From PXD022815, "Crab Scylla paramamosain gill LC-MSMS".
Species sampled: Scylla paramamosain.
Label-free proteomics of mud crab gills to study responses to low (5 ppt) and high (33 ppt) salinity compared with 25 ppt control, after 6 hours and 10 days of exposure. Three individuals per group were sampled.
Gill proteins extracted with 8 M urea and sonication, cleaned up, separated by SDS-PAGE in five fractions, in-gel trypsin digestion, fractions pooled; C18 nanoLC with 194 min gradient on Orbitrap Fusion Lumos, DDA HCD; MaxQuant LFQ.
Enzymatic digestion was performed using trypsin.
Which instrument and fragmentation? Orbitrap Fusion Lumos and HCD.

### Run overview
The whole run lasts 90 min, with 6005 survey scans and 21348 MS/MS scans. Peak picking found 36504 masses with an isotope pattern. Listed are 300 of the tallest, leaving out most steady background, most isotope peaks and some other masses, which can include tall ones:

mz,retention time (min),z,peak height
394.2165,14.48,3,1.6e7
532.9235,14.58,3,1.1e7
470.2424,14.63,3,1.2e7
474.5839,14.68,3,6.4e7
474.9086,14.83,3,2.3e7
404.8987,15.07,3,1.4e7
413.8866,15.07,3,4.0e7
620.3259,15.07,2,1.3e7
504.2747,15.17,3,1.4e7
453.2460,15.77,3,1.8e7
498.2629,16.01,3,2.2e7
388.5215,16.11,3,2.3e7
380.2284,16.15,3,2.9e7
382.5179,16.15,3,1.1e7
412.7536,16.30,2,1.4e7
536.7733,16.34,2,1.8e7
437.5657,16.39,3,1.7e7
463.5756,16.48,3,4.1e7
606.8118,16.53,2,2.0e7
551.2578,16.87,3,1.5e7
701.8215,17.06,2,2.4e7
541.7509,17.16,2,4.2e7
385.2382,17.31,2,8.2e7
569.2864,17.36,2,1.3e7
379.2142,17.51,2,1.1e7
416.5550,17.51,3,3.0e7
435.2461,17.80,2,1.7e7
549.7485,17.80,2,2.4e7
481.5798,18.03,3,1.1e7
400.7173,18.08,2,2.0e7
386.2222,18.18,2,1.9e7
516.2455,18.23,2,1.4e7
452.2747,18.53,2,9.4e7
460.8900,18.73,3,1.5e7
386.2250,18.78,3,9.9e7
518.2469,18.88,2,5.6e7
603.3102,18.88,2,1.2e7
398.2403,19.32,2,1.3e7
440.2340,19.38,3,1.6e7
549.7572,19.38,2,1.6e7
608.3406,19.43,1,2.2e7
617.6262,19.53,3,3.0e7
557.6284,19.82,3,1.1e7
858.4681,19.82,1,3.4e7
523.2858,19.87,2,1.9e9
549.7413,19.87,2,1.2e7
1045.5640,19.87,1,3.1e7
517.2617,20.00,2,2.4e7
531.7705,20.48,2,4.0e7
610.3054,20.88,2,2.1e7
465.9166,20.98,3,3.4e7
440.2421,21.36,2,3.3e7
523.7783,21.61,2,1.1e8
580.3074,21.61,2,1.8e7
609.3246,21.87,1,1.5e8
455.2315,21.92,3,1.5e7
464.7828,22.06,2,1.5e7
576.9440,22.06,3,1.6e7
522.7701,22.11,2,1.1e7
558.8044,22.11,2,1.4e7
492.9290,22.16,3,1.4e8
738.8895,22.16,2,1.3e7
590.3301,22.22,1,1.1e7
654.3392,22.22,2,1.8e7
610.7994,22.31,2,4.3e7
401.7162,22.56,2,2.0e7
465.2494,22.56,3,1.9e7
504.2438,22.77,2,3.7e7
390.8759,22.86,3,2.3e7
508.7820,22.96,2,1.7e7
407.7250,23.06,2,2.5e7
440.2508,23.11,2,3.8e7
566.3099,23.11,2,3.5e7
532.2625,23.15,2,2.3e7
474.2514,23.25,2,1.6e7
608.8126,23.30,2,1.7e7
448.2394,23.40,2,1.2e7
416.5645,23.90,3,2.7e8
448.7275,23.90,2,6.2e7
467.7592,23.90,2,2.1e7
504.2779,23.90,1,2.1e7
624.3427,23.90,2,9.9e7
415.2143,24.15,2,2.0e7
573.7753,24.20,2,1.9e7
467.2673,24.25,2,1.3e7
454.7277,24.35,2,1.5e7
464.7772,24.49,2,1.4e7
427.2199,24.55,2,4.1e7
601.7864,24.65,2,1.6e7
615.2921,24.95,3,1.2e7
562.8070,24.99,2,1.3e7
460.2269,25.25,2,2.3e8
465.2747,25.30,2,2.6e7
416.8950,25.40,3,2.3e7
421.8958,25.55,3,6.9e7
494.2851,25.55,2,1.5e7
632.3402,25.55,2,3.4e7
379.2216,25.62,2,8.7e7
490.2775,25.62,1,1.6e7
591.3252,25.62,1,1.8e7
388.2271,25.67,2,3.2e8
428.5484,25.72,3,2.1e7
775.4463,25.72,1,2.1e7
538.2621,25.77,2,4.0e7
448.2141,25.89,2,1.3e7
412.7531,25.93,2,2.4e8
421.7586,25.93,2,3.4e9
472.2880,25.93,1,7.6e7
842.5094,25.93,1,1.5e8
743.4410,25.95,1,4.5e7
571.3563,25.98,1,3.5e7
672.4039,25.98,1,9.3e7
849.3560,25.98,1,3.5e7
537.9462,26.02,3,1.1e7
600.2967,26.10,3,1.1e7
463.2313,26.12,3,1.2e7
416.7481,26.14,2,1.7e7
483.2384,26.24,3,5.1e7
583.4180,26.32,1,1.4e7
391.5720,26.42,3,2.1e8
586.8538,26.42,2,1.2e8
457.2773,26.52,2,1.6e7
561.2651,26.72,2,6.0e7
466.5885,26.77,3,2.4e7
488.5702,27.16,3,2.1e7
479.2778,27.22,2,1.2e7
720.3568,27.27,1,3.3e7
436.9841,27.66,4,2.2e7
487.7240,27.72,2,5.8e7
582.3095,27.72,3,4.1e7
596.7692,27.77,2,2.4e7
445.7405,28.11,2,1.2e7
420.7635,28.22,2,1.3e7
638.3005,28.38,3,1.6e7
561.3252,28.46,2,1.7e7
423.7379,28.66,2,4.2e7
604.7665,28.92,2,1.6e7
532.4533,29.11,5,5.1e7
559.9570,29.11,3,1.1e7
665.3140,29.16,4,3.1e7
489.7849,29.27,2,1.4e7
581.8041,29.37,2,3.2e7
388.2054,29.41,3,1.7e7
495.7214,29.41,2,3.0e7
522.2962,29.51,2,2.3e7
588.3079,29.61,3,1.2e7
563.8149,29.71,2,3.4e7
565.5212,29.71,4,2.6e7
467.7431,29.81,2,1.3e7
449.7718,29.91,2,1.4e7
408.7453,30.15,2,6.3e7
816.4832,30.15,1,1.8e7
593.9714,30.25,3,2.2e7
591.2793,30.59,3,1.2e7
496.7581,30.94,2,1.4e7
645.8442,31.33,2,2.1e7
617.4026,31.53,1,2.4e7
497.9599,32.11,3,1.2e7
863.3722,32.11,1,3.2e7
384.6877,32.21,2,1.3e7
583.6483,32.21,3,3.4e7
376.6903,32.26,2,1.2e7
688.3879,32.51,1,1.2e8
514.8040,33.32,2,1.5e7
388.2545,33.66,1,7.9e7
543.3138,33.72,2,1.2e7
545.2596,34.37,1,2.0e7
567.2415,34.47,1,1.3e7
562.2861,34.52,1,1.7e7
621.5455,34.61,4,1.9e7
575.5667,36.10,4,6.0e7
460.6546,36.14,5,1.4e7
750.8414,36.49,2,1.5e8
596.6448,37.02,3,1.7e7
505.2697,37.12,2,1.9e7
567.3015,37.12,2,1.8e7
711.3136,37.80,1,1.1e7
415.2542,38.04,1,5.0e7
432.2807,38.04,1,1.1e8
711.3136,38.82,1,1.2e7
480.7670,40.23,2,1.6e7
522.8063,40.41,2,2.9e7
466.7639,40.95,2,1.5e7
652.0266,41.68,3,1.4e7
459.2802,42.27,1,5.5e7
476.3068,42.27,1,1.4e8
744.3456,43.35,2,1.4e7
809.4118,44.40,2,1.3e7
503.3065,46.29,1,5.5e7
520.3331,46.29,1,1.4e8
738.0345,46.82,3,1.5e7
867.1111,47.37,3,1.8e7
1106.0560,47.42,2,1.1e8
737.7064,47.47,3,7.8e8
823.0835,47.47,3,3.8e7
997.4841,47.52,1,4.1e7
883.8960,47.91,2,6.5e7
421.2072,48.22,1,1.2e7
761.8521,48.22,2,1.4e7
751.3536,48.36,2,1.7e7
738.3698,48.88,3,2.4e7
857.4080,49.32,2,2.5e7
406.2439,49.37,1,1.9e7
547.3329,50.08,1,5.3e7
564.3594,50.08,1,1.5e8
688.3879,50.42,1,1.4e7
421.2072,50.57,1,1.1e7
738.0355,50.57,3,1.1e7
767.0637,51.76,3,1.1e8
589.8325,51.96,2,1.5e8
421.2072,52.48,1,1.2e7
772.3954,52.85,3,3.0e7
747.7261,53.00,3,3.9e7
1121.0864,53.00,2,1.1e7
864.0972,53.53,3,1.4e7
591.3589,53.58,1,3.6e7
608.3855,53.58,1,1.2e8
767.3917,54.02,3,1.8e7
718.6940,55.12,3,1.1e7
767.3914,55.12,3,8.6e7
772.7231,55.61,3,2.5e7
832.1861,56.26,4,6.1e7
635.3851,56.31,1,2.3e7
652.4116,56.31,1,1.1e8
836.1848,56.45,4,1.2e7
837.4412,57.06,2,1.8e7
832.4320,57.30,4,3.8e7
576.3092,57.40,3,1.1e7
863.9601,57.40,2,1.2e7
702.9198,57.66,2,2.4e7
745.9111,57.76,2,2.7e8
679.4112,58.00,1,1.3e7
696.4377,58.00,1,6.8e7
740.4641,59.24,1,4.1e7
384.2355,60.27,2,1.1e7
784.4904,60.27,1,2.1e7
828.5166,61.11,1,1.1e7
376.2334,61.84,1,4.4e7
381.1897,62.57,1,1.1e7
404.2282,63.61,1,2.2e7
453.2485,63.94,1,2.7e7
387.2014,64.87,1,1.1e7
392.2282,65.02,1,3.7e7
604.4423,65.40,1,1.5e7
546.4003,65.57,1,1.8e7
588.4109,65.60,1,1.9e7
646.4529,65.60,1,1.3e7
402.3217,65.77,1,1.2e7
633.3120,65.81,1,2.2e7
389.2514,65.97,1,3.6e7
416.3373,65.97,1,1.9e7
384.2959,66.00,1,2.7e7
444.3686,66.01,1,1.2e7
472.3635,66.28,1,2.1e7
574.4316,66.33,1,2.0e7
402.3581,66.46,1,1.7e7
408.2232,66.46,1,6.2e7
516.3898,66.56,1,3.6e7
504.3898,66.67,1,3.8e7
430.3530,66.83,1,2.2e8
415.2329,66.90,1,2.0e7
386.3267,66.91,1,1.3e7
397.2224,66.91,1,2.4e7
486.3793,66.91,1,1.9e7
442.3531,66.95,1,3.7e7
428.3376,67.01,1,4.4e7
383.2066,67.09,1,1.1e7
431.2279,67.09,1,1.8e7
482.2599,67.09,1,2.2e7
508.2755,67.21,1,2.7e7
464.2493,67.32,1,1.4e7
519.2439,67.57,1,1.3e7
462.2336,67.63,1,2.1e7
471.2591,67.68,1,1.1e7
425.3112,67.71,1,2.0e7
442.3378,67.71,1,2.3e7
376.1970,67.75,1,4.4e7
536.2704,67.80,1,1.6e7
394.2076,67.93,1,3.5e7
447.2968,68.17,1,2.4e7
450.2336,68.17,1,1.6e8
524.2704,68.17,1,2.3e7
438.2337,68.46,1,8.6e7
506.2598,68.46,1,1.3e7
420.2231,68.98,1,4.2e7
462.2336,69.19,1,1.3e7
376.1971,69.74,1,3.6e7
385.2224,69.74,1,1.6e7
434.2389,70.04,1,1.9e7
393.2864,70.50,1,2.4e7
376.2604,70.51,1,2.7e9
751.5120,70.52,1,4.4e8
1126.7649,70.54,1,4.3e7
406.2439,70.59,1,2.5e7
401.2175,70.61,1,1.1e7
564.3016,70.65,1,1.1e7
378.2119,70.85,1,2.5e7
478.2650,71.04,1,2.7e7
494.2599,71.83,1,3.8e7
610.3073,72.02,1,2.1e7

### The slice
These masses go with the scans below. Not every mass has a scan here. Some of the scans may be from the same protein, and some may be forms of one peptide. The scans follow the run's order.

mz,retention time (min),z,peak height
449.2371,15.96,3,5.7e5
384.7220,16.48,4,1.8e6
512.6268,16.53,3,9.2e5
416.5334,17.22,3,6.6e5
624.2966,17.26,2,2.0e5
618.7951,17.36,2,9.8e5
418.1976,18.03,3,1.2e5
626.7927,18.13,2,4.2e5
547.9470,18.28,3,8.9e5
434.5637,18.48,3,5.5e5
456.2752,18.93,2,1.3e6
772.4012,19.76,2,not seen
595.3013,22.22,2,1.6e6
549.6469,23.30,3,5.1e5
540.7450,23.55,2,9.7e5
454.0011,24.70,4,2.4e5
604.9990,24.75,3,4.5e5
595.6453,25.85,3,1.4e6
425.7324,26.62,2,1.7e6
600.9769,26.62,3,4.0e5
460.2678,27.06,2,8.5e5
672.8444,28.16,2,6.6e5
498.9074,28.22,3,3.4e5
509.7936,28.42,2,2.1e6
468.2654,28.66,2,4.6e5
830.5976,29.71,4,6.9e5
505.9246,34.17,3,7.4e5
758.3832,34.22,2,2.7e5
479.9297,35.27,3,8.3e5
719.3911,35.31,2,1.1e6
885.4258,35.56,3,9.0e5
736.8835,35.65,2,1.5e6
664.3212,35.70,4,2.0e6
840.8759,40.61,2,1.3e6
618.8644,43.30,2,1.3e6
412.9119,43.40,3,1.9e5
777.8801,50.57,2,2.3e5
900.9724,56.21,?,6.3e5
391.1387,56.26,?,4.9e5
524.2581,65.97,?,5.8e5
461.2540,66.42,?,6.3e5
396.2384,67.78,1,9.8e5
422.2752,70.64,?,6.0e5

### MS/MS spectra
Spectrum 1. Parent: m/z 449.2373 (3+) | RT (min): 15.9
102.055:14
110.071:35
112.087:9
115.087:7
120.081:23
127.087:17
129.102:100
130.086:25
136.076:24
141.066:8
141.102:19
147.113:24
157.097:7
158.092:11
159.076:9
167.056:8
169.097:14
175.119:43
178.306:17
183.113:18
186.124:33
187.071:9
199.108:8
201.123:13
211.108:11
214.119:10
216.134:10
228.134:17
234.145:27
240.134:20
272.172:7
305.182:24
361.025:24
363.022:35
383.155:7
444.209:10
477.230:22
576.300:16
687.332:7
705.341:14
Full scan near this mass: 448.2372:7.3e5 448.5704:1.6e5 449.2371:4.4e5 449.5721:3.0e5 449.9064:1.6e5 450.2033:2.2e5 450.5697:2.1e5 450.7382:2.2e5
Match: INVGEKEVGDASK
Assignment confidence: 99%
Peaks accounted for:
102.06,E immonium
129.10,y1-H2O
130.09,y1-NH3
147.11,y1
211.11,b2-NH3
216.13,y2-H2O
228.13,b2
234.15,y2
305.18,y3
444.21,GEKE internal
477.23,y5
576.30,y6
687.33,y7-H2O
705.34,y7

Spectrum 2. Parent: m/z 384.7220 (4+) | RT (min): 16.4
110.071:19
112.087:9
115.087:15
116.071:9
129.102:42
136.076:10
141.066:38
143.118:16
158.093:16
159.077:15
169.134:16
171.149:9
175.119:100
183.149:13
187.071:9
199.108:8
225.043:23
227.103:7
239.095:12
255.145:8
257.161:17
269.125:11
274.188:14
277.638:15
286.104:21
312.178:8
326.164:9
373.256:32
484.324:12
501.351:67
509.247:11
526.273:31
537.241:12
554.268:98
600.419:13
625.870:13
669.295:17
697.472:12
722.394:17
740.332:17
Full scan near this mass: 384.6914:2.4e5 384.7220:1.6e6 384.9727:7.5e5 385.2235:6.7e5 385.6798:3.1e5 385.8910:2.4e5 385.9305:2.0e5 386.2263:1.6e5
Match: VADPERGNPVKVVR
Assignment confidence: 99%
Peaks accounted for:
112.09,R-NH3 immonium
143.12,a2
158.09,y1-NH3
175.12,y1
257.16,y2-NH3
269.13,GNP internal
274.19,y2
373.26,y3
484.32,y4-NH3
501.35,y4
554.27,PERGN internal
600.42,y5
625.87,y11^2+
697.47,y6

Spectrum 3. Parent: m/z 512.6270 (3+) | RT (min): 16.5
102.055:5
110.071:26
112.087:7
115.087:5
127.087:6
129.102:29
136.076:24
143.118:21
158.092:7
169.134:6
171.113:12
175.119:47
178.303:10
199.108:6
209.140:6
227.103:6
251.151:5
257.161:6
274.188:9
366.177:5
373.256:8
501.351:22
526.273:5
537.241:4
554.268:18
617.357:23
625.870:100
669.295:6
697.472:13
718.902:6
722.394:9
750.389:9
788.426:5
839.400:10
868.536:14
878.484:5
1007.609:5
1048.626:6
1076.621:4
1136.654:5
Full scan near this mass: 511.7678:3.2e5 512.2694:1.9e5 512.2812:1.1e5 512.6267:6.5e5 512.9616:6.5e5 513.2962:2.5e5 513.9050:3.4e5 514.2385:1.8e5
The same neutral mass as scan 2, in a different charge state and at about the same time. The peaks in common include scan 2's y1, y2, y3, y4, y6 and y11^2+.
Match: VADPERGNPVKVVR
Assignment confidence: 99%
Peaks accounted for:
102.06,E immonium
112.09,R-NH3 immonium
143.12,a2
158.09,y1-NH3
171.11,b2
175.12,y1
199.11,PE-CO internal
227.10,PE internal
257.16,y2-NH3
274.19,y2
373.26,y3
501.35,y4
554.27,PERGN internal
617.36,y11-NH3^2+
625.87,y11^2+
697.47,y6
718.90,y13^2+
839.40,b8
868.54,y8
1007.61,y9-NH3
1136.65,y10-NH3

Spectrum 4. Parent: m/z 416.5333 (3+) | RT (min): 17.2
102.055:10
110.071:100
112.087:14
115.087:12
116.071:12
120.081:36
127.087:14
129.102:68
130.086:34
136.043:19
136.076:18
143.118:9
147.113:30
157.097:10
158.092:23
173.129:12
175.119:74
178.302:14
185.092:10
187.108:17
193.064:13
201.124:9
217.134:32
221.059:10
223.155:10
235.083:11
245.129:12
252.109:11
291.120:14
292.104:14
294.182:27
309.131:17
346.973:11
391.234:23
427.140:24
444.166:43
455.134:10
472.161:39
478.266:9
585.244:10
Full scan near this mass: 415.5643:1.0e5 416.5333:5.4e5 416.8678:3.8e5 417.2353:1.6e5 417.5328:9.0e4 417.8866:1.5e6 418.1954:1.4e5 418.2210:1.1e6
Match: M[+31.9898]GNHIANSPFK
Assignment confidence: 85%
Alternative assignments: anything else 15%
Peaks accounted for:
110.07,H immonium
120.08,F immonium
129.10,y1-H2O
130.09,y1-NH3
136.04,a1
147.11,y1
157.10,SP-CO internal
185.09,SP internal
193.06,a2
217.13,PF-CO internal
221.06,b2
245.13,PF internal
252.11,NH internal
294.18,y2
309.13,GNH internal
391.23,y3
444.17,a4
455.13,b4-NH3
472.16,b4
478.27,y4
585.24,b5

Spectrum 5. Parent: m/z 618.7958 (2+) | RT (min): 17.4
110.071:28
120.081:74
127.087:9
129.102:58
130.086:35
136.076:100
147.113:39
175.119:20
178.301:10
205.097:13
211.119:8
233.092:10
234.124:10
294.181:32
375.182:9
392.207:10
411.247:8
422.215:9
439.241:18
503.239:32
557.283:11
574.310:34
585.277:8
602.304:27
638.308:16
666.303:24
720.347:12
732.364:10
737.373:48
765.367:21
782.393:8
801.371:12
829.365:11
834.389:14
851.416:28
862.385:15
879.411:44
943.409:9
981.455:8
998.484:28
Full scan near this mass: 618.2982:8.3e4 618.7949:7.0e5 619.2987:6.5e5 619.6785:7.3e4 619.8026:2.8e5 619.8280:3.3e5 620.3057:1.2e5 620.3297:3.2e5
Match: RAM[+15.9949]QYYNFK
Assignment confidence: 99%
Peaks accounted for:
120.08,F immonium
129.10,y1-H2O
130.09,y1-NH3
136.08,Y immonium
147.11,y1
211.12,b2-NH3
294.18,y2
375.18,b3
439.24,b4-CH4SO
503.24,b4
602.30,b5-CH4SO
638.31,a5
666.30,b5
765.37,b6-CH4SO
801.37,a6
829.37,b6
879.41,b7-CH4SO
943.41,b7

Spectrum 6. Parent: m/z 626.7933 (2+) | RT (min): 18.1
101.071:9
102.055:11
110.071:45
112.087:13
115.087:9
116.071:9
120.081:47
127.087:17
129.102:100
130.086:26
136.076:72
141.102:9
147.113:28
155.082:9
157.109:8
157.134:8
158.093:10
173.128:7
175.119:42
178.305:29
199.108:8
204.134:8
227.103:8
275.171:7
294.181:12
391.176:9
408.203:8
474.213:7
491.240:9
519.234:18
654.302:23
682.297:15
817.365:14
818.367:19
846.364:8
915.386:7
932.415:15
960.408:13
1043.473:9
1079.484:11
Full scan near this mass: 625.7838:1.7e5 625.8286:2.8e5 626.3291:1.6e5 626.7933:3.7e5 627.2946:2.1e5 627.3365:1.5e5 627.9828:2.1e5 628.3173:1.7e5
Against scan 5, this peptide measures about 16.00 Da heavier. Recurring here: scan 5's y1 and y2. Shifted by that mass: that scan's b3 to 391.18, b4 to 519.23, b5 to 682.30.
Match: RAM[+31.9898]QYYNFK
Assignment confidence: 90%
Peaks accounted for:
101.07,Q immonium
112.09,R-NH3 immonium
120.08,F immonium
129.10,y1-H2O
130.09,y1-NH3
136.08,Y immonium
147.11,y1
294.18,y2
391.18,b3
491.24,a4
519.23,b4
654.30,a5
682.30,b5

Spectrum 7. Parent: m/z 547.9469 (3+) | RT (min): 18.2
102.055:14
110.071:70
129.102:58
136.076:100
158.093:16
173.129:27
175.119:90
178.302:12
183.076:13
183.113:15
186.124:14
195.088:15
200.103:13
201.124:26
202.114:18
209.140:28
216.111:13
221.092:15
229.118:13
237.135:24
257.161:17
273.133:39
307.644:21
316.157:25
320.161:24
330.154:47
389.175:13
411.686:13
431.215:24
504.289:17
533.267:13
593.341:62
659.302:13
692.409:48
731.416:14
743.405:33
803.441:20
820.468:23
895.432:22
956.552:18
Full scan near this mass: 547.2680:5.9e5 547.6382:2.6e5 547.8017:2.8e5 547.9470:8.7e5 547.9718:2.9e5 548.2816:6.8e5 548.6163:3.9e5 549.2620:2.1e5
Match: HVGHNNYQVGYVVR
Assignment confidence: 99%
Peaks accounted for:
110.07,H immonium
136.08,Y immonium
158.09,y1-NH3
175.12,y1
195.09,GH internal
209.14,a2
216.11,b4^2+
221.09,GY internal
237.14,b2
257.16,y2-NH3
273.13,b5^2+
320.16,VGY internal
330.15,b6^2+
411.69,b7^2+
431.22,b4
593.34,y5
659.30,b6
692.41,y6
803.44,y7-NH3
820.47,y7

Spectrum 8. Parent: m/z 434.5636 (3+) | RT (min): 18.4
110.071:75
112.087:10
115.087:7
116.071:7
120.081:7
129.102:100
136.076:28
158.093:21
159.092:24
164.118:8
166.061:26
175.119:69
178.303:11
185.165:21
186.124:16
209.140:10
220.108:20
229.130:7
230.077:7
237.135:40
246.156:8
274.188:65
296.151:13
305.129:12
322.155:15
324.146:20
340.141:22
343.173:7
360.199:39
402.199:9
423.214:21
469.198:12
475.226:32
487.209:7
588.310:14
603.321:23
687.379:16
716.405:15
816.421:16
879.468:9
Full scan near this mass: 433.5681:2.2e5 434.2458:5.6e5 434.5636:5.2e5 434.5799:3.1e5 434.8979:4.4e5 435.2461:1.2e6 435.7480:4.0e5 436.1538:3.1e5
Match: VHWYIKDNAR
Assignment confidence: 99%
Peaks accounted for:
110.07,H immonium
112.09,R-NH3 immonium
136.08,Y immonium
158.09,y1-NH3
159.09,W immonium
175.12,y1
209.14,a2
229.13,y2-NH3
230.08,DN internal
237.14,b2
246.16,y2
296.15,HW-CO internal
324.15,HW internal
343.17,y3-NH3
360.20,y3
423.21,b3
475.23,y4
487.21,HWY internal
603.32,y5
716.41,y6
879.47,y7

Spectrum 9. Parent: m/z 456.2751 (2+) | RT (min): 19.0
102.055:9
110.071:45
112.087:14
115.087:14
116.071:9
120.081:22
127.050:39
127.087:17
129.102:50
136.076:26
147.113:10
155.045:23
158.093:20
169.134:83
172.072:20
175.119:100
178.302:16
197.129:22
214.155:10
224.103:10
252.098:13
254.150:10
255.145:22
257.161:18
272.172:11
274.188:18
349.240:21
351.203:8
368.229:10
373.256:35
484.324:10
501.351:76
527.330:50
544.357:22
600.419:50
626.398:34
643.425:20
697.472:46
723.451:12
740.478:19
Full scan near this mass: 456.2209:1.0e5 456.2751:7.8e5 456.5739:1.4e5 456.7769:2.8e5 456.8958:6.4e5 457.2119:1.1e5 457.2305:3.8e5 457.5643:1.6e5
Compared with scan 2, the neutral mass is about 624.32 Da lighter. Recurring here: that scan's y1, y2 and y3.
Match: GNPVK[+43.0058]VVR
Assignment confidence: 70%
Alternative assignments: [+43.0058]-GNPVKVVR 15%; anything else 15%
The fragments leave the site open.
Peaks accounted for (top candidate):
112.09,R-NH3 immonium
155.05,b2-NH3
158.09,y1-NH3
172.07,b2
175.12,y1
252.10,b3-NH3
257.16,y2-NH3
274.19,y2
368.23,PVK[+43.0058] internal
373.26,y3
527.33,y4-NH3
544.36,y4
626.40,y5-NH3
643.43,y5
723.45,y6-NH3
740.48,y6

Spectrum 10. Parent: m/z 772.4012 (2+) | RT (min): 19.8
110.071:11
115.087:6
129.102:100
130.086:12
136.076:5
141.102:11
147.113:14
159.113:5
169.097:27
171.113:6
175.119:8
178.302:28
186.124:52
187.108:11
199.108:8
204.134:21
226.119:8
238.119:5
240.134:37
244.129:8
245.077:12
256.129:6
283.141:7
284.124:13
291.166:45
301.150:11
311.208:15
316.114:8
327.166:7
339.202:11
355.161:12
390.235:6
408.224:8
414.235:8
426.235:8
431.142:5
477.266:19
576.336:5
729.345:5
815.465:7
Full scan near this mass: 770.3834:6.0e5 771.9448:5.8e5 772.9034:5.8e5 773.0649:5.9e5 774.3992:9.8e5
Match: IGKDEADPAAVSVSGK
Assignment confidence: 99%
Peaks accounted for:
129.10,y1-H2O
130.09,y1-NH3
147.11,y1
171.11,b2
186.12,y2-H2O
187.11,y2-NH3
204.13,y2
226.12,VSG-H2O internal
240.13,PAA internal
244.13,VSG internal
284.12,ADP internal
291.17,y3
301.15,GKD internal
316.11,DEA internal
339.20,PAAV internal
355.16,ADPA internal
390.24,y4
414.24,b4
426.24,PAAVS internal
431.14,DEAD internal
477.27,y5
576.34,y6
729.35,b7
815.47,y9

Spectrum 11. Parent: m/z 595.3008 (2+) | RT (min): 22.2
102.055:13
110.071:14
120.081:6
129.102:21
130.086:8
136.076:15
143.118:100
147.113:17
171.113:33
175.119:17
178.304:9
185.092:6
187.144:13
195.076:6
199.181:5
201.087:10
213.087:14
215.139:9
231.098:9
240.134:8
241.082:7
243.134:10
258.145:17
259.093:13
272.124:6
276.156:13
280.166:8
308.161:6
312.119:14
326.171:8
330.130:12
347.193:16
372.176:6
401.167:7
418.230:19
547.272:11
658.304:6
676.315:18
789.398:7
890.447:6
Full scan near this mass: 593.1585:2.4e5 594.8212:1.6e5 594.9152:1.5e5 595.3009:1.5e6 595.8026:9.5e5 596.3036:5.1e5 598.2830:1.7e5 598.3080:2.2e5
Match: AVETIEEAAEK
Assignment confidence: 99%
Peaks accounted for:
102.06,E immonium
129.10,y1-H2O
130.09,y1-NH3
143.12,a2
147.11,y1
171.11,b2
187.14,TI-CO internal
201.09,EA internal
213.09,ET-H2O internal
215.14,TI internal
231.10,ET internal
241.08,EE-H2O internal
243.13,IE internal
258.15,y2-H2O
259.09,EE internal
272.12,EAA internal
276.16,y2
312.12,EEA-H2O internal
330.13,EEA internal
347.19,y3
372.18,IEE internal
401.17,EEAA internal
418.23,y4
547.27,y5
658.30,y6-H2O
676.32,y6
789.40,y7
890.45,y8

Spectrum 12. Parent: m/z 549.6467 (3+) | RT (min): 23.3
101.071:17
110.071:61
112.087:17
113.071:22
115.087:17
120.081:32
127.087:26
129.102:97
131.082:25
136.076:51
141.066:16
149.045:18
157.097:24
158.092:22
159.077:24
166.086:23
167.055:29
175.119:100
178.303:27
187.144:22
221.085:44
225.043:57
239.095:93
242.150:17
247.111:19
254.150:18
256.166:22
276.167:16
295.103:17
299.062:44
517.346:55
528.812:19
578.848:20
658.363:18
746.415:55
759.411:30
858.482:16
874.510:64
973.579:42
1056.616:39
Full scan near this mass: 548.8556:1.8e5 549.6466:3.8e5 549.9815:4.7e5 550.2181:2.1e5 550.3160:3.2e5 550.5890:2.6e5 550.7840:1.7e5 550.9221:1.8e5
Match: GTLGVVM[+15.9949]VKNDKLTR
Assignment confidence: 99%
Peaks accounted for:
112.09,R-NH3 immonium
131.08,a2
141.07,b2-H2O
158.09,y1-NH3
159.08,b2
175.12,y1
254.15,b3-H2O
256.17,GVV internal
276.17,y2
517.35,y4
746.42,y6
874.51,y7
973.58,y8
1056.62,y9-CH4SO

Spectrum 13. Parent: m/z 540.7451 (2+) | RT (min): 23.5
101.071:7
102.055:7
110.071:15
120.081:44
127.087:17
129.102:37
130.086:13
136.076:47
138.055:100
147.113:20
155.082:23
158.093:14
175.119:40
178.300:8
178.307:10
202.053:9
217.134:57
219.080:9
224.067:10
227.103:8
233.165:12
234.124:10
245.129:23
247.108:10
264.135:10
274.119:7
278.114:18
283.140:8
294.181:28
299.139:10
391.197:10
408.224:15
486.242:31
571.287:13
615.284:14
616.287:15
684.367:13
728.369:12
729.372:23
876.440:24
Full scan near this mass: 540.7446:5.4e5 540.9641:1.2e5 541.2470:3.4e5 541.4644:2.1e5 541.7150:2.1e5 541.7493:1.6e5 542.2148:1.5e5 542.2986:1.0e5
Against scan 5, this peptide measures about 156.10 Da lighter. Recurring here: that scan's y1 and y2. Shifted by that mass: that scan's b3 to 219.08 (b2 here).
Match: AM[+15.9949]QYYNFK
Assignment confidence: 99%
Peaks accounted for:
101.07,Q immonium
120.08,F immonium
129.10,y1-H2O
130.09,y1-NH3
136.08,Y immonium
147.11,y1
155.08,b2-CH4SO
219.08,b2
283.14,b3-CH4SO
294.18,y2
391.20,y3-NH3
408.22,y3
571.29,y4

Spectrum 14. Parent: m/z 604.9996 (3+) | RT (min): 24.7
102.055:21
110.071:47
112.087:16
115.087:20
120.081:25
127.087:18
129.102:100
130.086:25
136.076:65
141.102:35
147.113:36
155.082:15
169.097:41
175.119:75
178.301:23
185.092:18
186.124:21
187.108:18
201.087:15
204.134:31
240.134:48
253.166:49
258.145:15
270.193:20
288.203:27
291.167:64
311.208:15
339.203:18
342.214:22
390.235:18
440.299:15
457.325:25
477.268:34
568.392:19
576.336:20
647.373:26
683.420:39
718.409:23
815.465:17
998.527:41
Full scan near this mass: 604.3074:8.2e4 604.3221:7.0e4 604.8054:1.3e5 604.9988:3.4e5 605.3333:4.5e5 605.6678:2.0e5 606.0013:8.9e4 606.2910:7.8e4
Relative to scan 10, the neutral mass is about 269.19 Da heavier. Shared peaks include scan 10's y1, y2, y3, y4, y5, y6 and y9. Moved by the same mass: scan 10's b2 to 440.30 (b4 here), b4 to 683.42 (b6 here), b7 to 998.53 (b9 here).
Match: LRIGKDEADPAAVSVSGK
Assignment confidence: 99%
Peaks accounted for:
102.06,E immonium
112.09,R-NH3 immonium
127.09,b2-NH3^2+
129.10,y1-H2O
130.09,y1-NH3
141.10,PA-CO internal
147.11,y1
169.10,PA internal
186.12,y2-H2O
187.11,y2-NH3
201.09,EA internal
204.13,y2
240.13,PAA internal
253.17,b2-NH3
258.15,AVS internal
270.19,b2
291.17,y3
339.20,PAAV internal
342.21,b6^2+
390.24,y4
440.30,b4
477.27,y5
568.39,b5
576.34,y6
647.37,y7
683.42,b6
718.41,y8
815.47,y9
998.53,b9

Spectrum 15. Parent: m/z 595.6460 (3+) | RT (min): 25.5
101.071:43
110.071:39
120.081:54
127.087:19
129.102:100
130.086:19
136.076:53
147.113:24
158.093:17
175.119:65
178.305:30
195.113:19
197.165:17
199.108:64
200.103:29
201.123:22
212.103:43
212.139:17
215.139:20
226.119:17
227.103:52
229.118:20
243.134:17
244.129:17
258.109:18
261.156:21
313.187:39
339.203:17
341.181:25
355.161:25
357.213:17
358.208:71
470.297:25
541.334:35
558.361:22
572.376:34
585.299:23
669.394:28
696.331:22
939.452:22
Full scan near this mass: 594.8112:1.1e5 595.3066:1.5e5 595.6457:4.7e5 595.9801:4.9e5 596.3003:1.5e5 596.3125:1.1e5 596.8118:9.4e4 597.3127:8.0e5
Match: KVELAQLPEQGSM[+15.9949]PNK
Assignment confidence: 90%
Peaks accounted for:
101.07,Q immonium
129.10,y1-H2O
130.09,y1-NH3
147.11,y1
244.13,y2-NH3
261.16,y2
313.19,LAQ internal
339.20,b3-H2O
341.18,y3-NH3
355.16,PEQ internal
357.21,b3
358.21,y3
470.30,b4
541.33,b5
585.30,y6-CH4SO
669.39,b6
939.45,y9-CH4SO

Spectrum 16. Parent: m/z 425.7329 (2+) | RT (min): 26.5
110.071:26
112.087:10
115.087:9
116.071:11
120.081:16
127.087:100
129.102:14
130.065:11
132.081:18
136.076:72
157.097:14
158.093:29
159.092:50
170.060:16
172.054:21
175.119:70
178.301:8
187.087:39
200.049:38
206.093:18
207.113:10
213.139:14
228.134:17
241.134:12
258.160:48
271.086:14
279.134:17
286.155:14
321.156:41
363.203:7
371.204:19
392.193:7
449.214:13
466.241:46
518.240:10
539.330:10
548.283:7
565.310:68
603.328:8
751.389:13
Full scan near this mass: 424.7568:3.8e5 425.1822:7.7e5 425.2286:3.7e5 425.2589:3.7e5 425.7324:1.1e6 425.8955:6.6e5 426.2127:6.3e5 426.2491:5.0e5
Match: VWVGAYR
Assignment confidence: 99%
Peaks accounted for:
112.09,R-NH3 immonium
129.10,VG-CO internal
136.08,Y immonium
157.10,VG internal
158.09,y1-NH3
159.09,W immonium
175.12,y1
228.13,VGA internal
258.16,a2
286.16,b2
321.16,y2-NH3
392.19,y3-NH3
449.21,y4-NH3
466.24,y4
548.28,y5-NH3
565.31,y5
751.39,y6

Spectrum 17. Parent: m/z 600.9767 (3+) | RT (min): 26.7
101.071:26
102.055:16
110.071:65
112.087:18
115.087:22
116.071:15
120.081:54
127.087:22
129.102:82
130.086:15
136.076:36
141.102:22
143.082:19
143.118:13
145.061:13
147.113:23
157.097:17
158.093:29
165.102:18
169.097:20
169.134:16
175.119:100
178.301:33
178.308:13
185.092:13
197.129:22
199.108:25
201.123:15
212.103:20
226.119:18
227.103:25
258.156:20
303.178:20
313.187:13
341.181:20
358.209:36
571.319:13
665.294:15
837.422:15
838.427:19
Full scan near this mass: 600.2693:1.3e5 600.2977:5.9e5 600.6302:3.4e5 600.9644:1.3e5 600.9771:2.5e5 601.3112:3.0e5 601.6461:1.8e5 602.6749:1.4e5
Match: KVELAQLPEQGSM[+31.9898]PNK
Assignment confidence: 40%
Alternative assignments: anything else 60%
Peaks accounted for:
101.07,Q immonium
102.06,E immonium
129.10,y1-H2O
130.09,y1-NH3
147.11,y1
341.18,y3-NH3
358.21,y3
665.29,y6

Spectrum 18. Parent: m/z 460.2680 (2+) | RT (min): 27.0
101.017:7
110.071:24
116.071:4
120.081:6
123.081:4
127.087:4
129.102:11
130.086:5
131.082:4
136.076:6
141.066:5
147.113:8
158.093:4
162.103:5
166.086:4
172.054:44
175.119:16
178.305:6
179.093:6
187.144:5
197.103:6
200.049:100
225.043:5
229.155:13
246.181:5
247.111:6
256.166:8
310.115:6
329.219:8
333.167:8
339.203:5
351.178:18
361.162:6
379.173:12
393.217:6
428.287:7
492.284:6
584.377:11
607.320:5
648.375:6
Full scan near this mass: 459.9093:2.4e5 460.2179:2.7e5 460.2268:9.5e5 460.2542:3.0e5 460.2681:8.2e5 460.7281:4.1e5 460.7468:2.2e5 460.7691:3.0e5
Match: GTLGVVM[+15.9949]VK
Assignment confidence: 90%
Peaks accounted for:
129.10,y1-H2O
130.09,y1-NH3
131.08,a2
141.07,b2-H2O
147.11,y1
229.16,y2-NH3
246.18,y2
329.22,y3-CH4SO
393.22,y3
428.29,y4-CH4SO
492.28,y4
584.38,y6-CH4SO
648.38,y6

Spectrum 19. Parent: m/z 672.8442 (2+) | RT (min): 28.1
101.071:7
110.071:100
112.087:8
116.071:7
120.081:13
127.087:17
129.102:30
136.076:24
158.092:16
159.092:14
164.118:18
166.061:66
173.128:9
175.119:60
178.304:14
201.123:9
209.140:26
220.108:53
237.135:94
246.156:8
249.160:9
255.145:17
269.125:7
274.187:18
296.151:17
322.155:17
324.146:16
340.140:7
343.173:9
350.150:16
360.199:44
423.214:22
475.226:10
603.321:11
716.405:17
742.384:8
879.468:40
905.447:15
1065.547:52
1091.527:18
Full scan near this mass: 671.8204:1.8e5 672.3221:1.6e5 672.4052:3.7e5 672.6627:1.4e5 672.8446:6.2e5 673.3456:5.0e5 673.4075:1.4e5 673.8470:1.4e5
Match: no confident match

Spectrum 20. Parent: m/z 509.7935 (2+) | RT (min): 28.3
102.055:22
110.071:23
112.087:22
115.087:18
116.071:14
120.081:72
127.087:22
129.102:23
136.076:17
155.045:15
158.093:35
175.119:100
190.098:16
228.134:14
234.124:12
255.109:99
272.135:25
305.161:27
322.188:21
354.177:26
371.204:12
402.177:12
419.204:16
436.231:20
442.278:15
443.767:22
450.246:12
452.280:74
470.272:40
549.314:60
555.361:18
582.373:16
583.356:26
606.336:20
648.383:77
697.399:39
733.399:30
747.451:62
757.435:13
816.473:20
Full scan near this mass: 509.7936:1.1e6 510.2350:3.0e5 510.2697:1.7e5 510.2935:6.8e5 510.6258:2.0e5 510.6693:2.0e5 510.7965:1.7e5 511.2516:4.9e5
Match: DRVVLNFR
Assignment confidence: 99%
Peaks accounted for:
112.09,R-NH3 immonium
120.08,F immonium
158.09,y1-NH3
175.12,y1
228.13,LN internal
255.11,b2-NH3
272.14,b2
305.16,y2-NH3
322.19,y2
354.18,b3-NH3
371.20,b3
419.20,y3-NH3
436.23,y3
442.28,a4
443.77,y7-NH3^2+
452.28,y7^2+
470.27,b4
549.31,y4
555.36,a5
583.36,b5
648.38,y5
697.40,b6
747.45,y6

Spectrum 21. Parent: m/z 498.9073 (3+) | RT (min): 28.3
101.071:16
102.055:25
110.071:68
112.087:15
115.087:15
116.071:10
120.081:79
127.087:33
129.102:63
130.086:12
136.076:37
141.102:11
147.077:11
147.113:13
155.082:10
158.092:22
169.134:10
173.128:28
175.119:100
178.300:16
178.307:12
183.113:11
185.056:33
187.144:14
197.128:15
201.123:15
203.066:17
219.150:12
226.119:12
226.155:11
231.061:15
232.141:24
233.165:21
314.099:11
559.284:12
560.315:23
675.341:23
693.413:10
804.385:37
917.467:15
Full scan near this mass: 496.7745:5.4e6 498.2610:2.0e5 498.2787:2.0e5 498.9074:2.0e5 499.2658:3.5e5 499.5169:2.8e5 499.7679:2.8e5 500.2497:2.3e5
Match: DDTVFLEDEQKR
Assignment confidence: 99%
Peaks accounted for:
101.07,Q immonium
102.06,E immonium
112.09,R-NH3 immonium
120.08,F immonium
158.09,y1-NH3
175.12,y1
203.07,a2
231.06,b2
314.10,b3-H2O
560.32,y4
675.34,y5
804.39,y6
917.47,y7

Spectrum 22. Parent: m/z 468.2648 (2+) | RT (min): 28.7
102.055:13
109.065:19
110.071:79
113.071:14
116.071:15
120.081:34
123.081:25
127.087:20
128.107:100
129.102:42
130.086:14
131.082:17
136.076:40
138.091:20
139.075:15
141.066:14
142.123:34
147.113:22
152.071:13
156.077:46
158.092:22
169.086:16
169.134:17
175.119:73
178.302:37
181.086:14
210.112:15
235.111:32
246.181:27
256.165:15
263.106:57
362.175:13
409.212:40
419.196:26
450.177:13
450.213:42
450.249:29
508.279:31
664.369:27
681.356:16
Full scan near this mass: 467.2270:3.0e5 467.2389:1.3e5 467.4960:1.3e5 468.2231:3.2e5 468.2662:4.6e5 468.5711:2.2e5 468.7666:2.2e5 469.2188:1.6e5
Compared with scan 18, this peptide measures about 15.99 Da heavier. Shared peaks include that scan's y1 and y2. Shifted by that mass: scan 18's y3 to 409.21, y4 to 508.28, y6 to 664.37.
Match: GTLGVVM[+31.9898]VK
Assignment confidence: 90%
Peaks accounted for:
129.10,y1-H2O
130.09,y1-NH3
131.08,a2
141.07,b2-H2O
147.11,y1
246.18,y2
409.21,y3
508.28,y4
664.37,y6

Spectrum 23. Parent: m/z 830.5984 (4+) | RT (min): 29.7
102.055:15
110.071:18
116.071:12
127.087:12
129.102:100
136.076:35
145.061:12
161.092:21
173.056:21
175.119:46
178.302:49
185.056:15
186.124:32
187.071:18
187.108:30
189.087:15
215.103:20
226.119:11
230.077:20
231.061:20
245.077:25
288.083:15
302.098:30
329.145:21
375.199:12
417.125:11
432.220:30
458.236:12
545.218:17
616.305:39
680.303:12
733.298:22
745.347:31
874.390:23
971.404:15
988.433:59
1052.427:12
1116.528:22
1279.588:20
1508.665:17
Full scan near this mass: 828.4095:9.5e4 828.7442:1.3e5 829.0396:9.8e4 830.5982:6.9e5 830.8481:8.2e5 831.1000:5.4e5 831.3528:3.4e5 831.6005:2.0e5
Match: TSGKEDDIGDDDGEDVVNDYKNEEGTM[+15.9949]AER
Assignment confidence: 60%
Alternative assignments: anything else 40%
Peaks accounted for:
102.06,E immonium
136.08,Y immonium
161.09,a2
175.12,y1
189.09,b2
375.20,y3
458.24,y4-CH4SO
616.31,y6-CH4SO
680.30,y6
733.30,b7
745.35,y7-CH4SO
874.39,y8-CH4SO
988.43,y9-CH4SO
1052.43,y9
1116.53,y10-CH4SO
1279.59,y11-CH4SO
1508.67,y13-CH4SO

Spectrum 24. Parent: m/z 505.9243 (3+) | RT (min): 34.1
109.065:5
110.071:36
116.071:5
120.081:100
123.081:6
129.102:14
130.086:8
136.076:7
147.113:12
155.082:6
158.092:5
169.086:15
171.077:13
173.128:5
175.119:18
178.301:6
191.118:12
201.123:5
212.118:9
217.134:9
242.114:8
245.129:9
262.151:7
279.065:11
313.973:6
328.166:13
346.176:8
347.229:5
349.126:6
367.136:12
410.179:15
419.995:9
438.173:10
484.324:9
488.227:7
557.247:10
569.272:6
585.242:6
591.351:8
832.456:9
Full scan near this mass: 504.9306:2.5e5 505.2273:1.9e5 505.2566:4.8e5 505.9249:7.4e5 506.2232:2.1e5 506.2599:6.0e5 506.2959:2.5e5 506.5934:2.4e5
Match: FADNHVPGSPFTVK
Assignment confidence: 90%
Peaks accounted for:
110.07,H immonium
120.08,F immonium
129.10,y1-H2O
130.09,y1-NH3
147.11,y1
155.08,PG internal
173.13,TV-CO internal
191.12,a2
201.12,TV internal
217.13,PF-CO internal
242.11,PGS internal
245.13,PF internal
328.17,PFT-H2O internal
346.18,PFT internal
347.23,y3
367.14,DNH internal
438.17,ADNH internal
557.25,a5
585.24,b5
591.35,y5
832.46,y8

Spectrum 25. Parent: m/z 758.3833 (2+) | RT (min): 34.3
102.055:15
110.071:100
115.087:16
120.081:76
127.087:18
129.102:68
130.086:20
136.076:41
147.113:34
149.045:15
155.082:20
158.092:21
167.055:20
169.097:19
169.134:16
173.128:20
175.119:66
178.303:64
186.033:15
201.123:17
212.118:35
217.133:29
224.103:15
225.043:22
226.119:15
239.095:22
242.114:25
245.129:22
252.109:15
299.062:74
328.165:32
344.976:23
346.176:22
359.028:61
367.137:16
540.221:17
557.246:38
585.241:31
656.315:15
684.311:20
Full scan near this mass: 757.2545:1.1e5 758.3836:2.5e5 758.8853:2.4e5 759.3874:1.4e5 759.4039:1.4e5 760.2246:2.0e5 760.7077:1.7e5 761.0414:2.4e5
Match: FADNHVPGSPFTVK
Assignment confidence: 60%
Alternative assignments: anything else 40%
Peaks accounted for:
110.07,H immonium
120.08,F immonium
129.10,y1-H2O
130.09,y1-NH3
147.11,y1
224.10,PGS-H2O internal
242.11,PGS internal
328.17,PFT-H2O internal
346.18,PFT internal
367.14,DNH internal
557.25,a5
585.24,b5
656.32,a6
684.31,b6

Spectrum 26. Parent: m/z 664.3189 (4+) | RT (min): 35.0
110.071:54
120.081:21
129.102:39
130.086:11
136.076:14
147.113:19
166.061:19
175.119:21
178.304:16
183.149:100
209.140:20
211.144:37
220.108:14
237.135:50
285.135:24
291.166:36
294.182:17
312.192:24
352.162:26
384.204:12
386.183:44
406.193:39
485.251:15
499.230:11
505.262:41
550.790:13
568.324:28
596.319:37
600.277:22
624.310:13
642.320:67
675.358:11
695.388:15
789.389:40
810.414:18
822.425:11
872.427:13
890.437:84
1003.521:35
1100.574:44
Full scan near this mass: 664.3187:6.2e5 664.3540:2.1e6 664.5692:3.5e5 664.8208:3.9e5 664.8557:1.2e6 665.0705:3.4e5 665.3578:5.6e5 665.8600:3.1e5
Match: VHAGGPGLERGEQGM[+15.9949]PNEFNVWTR
Assignment confidence: 60%
Alternative assignments: anything else 40%
Peaks accounted for:
110.07,H immonium
120.08,F immonium
175.12,y1
209.14,a2
237.14,b2
675.36,y5
822.43,y6
Apparently also in the isolation window: AGVPLTFHVDGSK, 2+, precursor 664.35. Ions: y1 147.11, y3 291.17, y4 406.19, y5 505.26, y6 642.32, y7 789.39, y8 890.44, y9 1003.52, y10 1100.57

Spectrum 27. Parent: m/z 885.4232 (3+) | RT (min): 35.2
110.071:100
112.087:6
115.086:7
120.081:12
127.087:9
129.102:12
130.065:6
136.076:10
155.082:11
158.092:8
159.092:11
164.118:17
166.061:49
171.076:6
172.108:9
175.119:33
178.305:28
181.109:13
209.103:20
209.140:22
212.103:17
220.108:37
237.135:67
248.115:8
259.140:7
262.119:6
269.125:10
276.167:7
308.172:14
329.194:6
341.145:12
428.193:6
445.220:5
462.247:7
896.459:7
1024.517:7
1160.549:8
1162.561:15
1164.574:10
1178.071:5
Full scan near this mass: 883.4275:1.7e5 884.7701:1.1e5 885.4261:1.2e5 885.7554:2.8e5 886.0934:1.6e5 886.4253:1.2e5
Match: VHAGGPGLERGEQGM[+15.9949]PNEFNVWTR
Assignment confidence: 90%
Peaks accounted for:
110.07,H immonium
112.09,R-NH3 immonium
120.08,F immonium
127.09,GP-CO internal
155.08,GP internal
158.09,y1-NH3
159.09,W immonium
175.12,y1
181.11,HA-CO internal
209.10,HA internal
209.14,a2
212.10,PN internal
237.14,b2
259.14,y2-NH3
262.12,FN internal
269.13,GGPG internal
276.17,y2
308.17,b3
341.15,PNE internal
445.22,y3-NH3
462.25,y3
1162.56,y9

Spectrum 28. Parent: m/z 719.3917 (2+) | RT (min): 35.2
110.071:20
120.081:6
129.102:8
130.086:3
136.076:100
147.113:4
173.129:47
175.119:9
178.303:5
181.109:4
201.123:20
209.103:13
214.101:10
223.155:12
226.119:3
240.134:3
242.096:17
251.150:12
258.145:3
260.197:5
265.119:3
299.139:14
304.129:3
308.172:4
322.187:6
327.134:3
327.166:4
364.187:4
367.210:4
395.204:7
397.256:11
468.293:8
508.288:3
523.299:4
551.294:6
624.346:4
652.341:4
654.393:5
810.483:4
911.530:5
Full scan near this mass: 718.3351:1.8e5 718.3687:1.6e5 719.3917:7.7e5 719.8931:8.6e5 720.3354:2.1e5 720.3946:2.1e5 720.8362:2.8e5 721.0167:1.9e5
Match: SLYYTGVSVAHIK
Assignment confidence: 99%
Peaks accounted for:
110.07,H immonium
129.10,y1-H2O
130.09,y1-NH3
136.08,Y immonium
147.11,y1
173.13,a2
181.11,AH-CO internal
201.12,b2
209.10,AH internal
223.16,HI-CO internal
240.13,TGV-H2O internal
251.15,HI internal
258.15,TGV internal
260.20,y2
265.12,YT internal
299.14,YY-CO internal
308.17,VAH internal
322.19,AHI internal
327.13,YY internal
364.19,b3
395.20,SVAH internal
397.26,y3
468.29,y4
654.39,y6
810.48,y8
911.53,y9

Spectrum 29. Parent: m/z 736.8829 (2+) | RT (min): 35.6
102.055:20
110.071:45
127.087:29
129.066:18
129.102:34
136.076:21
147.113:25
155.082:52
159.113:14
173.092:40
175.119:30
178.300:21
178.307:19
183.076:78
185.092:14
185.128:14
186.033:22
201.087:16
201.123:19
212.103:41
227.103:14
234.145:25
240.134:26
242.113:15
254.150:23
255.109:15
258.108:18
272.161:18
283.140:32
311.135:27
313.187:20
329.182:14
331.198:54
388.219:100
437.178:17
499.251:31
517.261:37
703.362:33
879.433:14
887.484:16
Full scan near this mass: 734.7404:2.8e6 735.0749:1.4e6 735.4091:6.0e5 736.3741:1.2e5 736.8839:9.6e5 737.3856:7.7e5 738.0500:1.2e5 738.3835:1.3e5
Match: EAGAGSLAISVEGPSK
Assignment confidence: 99%
Peaks accounted for:
102.06,a1
127.09,GP-CO internal
129.07,AG internal
129.10,y1-H2O
147.11,y1
155.08,GP internal
173.09,a2
183.08,b2-H2O
185.09,PS internal
185.13,LA internal
201.09,b2
201.12,SL internal
234.15,y2
242.11,GPS internal
254.15,SLA-H2O internal
258.11,b3
272.16,SLA internal
311.14,b4-H2O
313.19,y3-H2O
329.18,AGSL internal
331.20,y3
388.22,y4
499.25,y5-H2O
517.26,y5
703.36,y7
887.48,y9

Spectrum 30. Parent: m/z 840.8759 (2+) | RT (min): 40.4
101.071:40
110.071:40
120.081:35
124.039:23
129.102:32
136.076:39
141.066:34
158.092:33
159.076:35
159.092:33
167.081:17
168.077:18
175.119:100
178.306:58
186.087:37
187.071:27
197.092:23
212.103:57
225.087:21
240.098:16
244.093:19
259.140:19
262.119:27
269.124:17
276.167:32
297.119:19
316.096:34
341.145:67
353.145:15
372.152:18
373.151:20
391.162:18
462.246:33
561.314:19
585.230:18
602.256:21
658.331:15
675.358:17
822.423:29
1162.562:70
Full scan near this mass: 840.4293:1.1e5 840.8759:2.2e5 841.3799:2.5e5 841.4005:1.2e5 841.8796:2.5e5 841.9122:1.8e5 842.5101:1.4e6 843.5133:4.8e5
Relative to scan 27, this peptide measures about 973.51 Da lighter. The peaks in common include scan 27's y1, y2, y3 and y9.
Match: GEQGM[+15.9949]PNEFNVWTR
Assignment confidence: 99%
Peaks accounted for:
101.07,Q immonium
120.08,F immonium
158.09,y1-NH3
159.08,a2
159.09,W immonium
175.12,y1
186.09,QG internal
187.07,b2
212.10,PN internal
244.09,NE internal
259.14,y2-NH3
262.12,FN internal
276.17,y2
297.12,b3-H2O
341.15,PNE internal
372.15,b4
373.15,NEF-H2O internal
391.16,NEF internal
462.25,y3
561.31,y4
602.26,PNEFN internal
658.33,y5-NH3
675.36,y5
822.42,y6
1162.56,y9

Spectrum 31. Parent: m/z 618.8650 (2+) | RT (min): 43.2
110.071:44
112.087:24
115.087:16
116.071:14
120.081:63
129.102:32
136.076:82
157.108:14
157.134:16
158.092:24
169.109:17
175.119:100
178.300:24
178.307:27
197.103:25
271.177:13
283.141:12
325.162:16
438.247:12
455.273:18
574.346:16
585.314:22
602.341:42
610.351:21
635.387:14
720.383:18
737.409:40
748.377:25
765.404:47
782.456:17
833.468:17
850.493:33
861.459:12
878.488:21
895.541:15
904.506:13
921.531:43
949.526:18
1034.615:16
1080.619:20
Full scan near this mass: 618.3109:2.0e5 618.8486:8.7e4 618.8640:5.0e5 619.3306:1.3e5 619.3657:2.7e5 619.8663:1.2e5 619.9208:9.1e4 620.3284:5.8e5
Match: RGQLFYLAIR
Assignment confidence: 99%
Peaks accounted for:
112.09,R-NH3 immonium
120.08,F immonium
136.08,Y immonium
157.11,y1-H2O
158.09,y1-NH3
175.12,y1
197.10,b2-NH3
271.18,y2-NH3
325.16,b3-NH3
438.25,b4-NH3
455.27,b4
574.35,a5
585.31,b5-NH3
602.34,b5
610.35,prec-NH3^2+
635.39,y5
737.41,a6
748.38,b6-NH3
765.40,b6
782.46,y6
850.49,a7
861.46,b7-NH3
878.49,b7
895.54,y7
921.53,a8
949.53,b8
1080.62,y9

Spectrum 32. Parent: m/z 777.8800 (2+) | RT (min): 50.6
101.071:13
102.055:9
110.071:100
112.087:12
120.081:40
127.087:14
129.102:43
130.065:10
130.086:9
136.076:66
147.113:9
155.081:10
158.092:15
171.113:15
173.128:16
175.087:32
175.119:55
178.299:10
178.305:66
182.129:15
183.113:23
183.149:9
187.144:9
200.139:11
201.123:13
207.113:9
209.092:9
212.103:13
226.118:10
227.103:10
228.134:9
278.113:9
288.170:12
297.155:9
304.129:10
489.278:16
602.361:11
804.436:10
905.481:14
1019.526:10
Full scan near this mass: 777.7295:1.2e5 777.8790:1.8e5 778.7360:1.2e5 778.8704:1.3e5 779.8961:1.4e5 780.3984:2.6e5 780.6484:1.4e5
Match: LGSDYNTW[+15.9949]INSLR
Assignment confidence: 90%
Peaks accounted for:
112.09,R-NH3 immonium
136.08,Y immonium
158.09,y1-NH3
171.11,b2
175.12,y1
489.28,y4
602.36,y5
804.44,y6
905.48,y7
1019.53,y8

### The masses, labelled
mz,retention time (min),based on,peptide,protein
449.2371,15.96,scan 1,INVGEKEVGDASK,Filamin-A (A0AAW0TTV3)
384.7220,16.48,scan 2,VADPERGNPVKVVR,protein-glutamine gamma-glutamyltransferase (A0AAW0T978)
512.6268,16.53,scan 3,VADPERGNPVKVVR,protein-glutamine gamma-glutamyltransferase (A0AAW0T978)
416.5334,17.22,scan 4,M[+31.9898]GNHIANSPFK,Filamin-A (A0AAW0TTV3)
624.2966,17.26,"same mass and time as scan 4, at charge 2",M[+31.9898]GNHIANSPFK,Filamin-A (A0AAW0TTV3)
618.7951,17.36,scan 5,RAM[+15.9949]QYYNFK,protein-glutamine gamma-glutamyltransferase (A0AAW0T978)
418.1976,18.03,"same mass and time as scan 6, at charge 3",RAM[+31.9898]QYYNFK,protein-glutamine gamma-glutamyltransferase (A0AAW0T978)
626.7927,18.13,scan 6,RAM[+31.9898]QYYNFK,protein-glutamine gamma-glutamyltransferase (A0AAW0T978)
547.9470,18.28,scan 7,HVGHNNYQVGYVVR,Filamin-A (A0AAW0TTV3)
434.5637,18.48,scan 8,VHWYIKDNAR,protein-glutamine gamma-glutamyltransferase (A0AAW0T978)
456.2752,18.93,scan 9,GNPVK[+43.0058]VVR (site uncertain),protein-glutamine gamma-glutamyltransferase (A0AAW0T978)
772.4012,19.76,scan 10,IGKDEADPAAVSVSGK,Filamin-A (A0AAW0TTV3)
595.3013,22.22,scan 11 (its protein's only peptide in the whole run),AVETIEEAAEK,Uncharacterized protein (A0AAW0V482) (rests on one peptide)
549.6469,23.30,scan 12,GTLGVVM[+15.9949]VKNDKLTR,protein-glutamine gamma-glutamyltransferase (A0AAW0T978)
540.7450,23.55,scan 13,AM[+15.9949]QYYNFK,protein-glutamine gamma-glutamyltransferase (A0AAW0T978)
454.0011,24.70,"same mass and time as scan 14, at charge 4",LRIGKDEADPAAVSVSGK,Filamin-A (A0AAW0TTV3)
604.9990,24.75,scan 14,LRIGKDEADPAAVSVSGK,Filamin-A (A0AAW0TTV3)
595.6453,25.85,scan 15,KVELAQLPEQGSM[+15.9949]PNK,Filamin-A (A0AAW0TTV3)
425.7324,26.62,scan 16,VWVGAYR,protein-glutamine gamma-glutamyltransferase (A0AAW0T978)
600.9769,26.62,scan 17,KVELAQLPEQGSM[+31.9898]PNK (only a guess),"Filamin-A (A0AAW0TTV3), if the peptide is right"
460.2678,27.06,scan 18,GTLGVVM[+15.9949]VK,protein-glutamine gamma-glutamyltransferase (A0AAW0T978)
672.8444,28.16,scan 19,not assigned,-
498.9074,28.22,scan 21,DDTVFLEDEQKR,protein-glutamine gamma-glutamyltransferase (A0AAW0T978)
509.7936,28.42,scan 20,DRVVLNFR,protein-glutamine gamma-glutamyltransferase (A0AAW0T978)
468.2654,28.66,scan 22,GTLGVVM[+31.9898]VK,protein-glutamine gamma-glutamyltransferase (A0AAW0T978)
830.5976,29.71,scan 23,TSGKEDDIGDDDGEDVVNDYKNEEGTM[+15.9949]AER (uncertain),"protein-glutamine gamma-glutamyltransferase (A0AAW0T978), if the peptide is right"
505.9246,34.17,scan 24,FADNHVPGSPFTVK,Filamin-A (A0AAW0TTV3)
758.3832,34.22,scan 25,FADNHVPGSPFTVK (uncertain),"Filamin-A (A0AAW0TTV3), if the peptide is right"
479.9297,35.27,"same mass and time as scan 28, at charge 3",SLYYTGVSVAHIK,protein-glutamine gamma-glutamyltransferase (A0AAW0T978)
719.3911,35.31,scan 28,SLYYTGVSVAHIK,protein-glutamine gamma-glutamyltransferase (A0AAW0T978)
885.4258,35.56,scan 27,VHAGGPGLERGEQGM[+15.9949]PNEFNVWTR,Filamin-A (A0AAW0TTV3)
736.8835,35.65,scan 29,EAGAGSLAISVEGPSK,Filamin-A (A0AAW0TTV3)
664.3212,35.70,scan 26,VHAGGPGLERGEQGM[+15.9949]PNEFNVWTR (uncertain),"Filamin-A (A0AAW0TTV3), if the peptide is right"
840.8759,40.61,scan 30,GEQGM[+15.9949]PNEFNVWTR,Filamin-A (A0AAW0TTV3)
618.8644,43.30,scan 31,RGQLFYLAIR,protein-glutamine gamma-glutamyltransferase (A0AAW0T978)
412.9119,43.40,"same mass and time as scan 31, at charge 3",RGQLFYLAIR,protein-glutamine gamma-glutamyltransferase (A0AAW0T978)
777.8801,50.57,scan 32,LGSDYNTW[+15.9949]INSLR,protein-glutamine gamma-glutamyltransferase (A0AAW0T978)
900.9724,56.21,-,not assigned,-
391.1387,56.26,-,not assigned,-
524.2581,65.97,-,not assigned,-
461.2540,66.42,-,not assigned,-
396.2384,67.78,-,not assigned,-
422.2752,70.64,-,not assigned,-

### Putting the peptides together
- Scans 1, 4, 7, 10, 14, 15, 24, 27, 29 and 30: 10 peptides of Filamin-A (O3P69_013002, A0AAW0TTV3). These scans cover residues 643-666, 737-750, 860-899, 953-968, 1037-1054 and 1227-1240 of its 1265 residues. Scans 17, 25 and 26 may belong here too.
- Scans 2, 3, 5, 6, 8, 9, 12, 13, 16, 18, 20, 21, 22, 28, 31 and 32: 13 peptides of protein-glutamine gamma-glutamyltransferase (O3P69_015979, A0AAW0T978). These scans cover residues 6-18, 48-57, 79-88, 98-105, 115-129, 197-208, 219-225, 254-267, 523-531 and 578-590 of its 751 residues. Scan 23 may belong here too.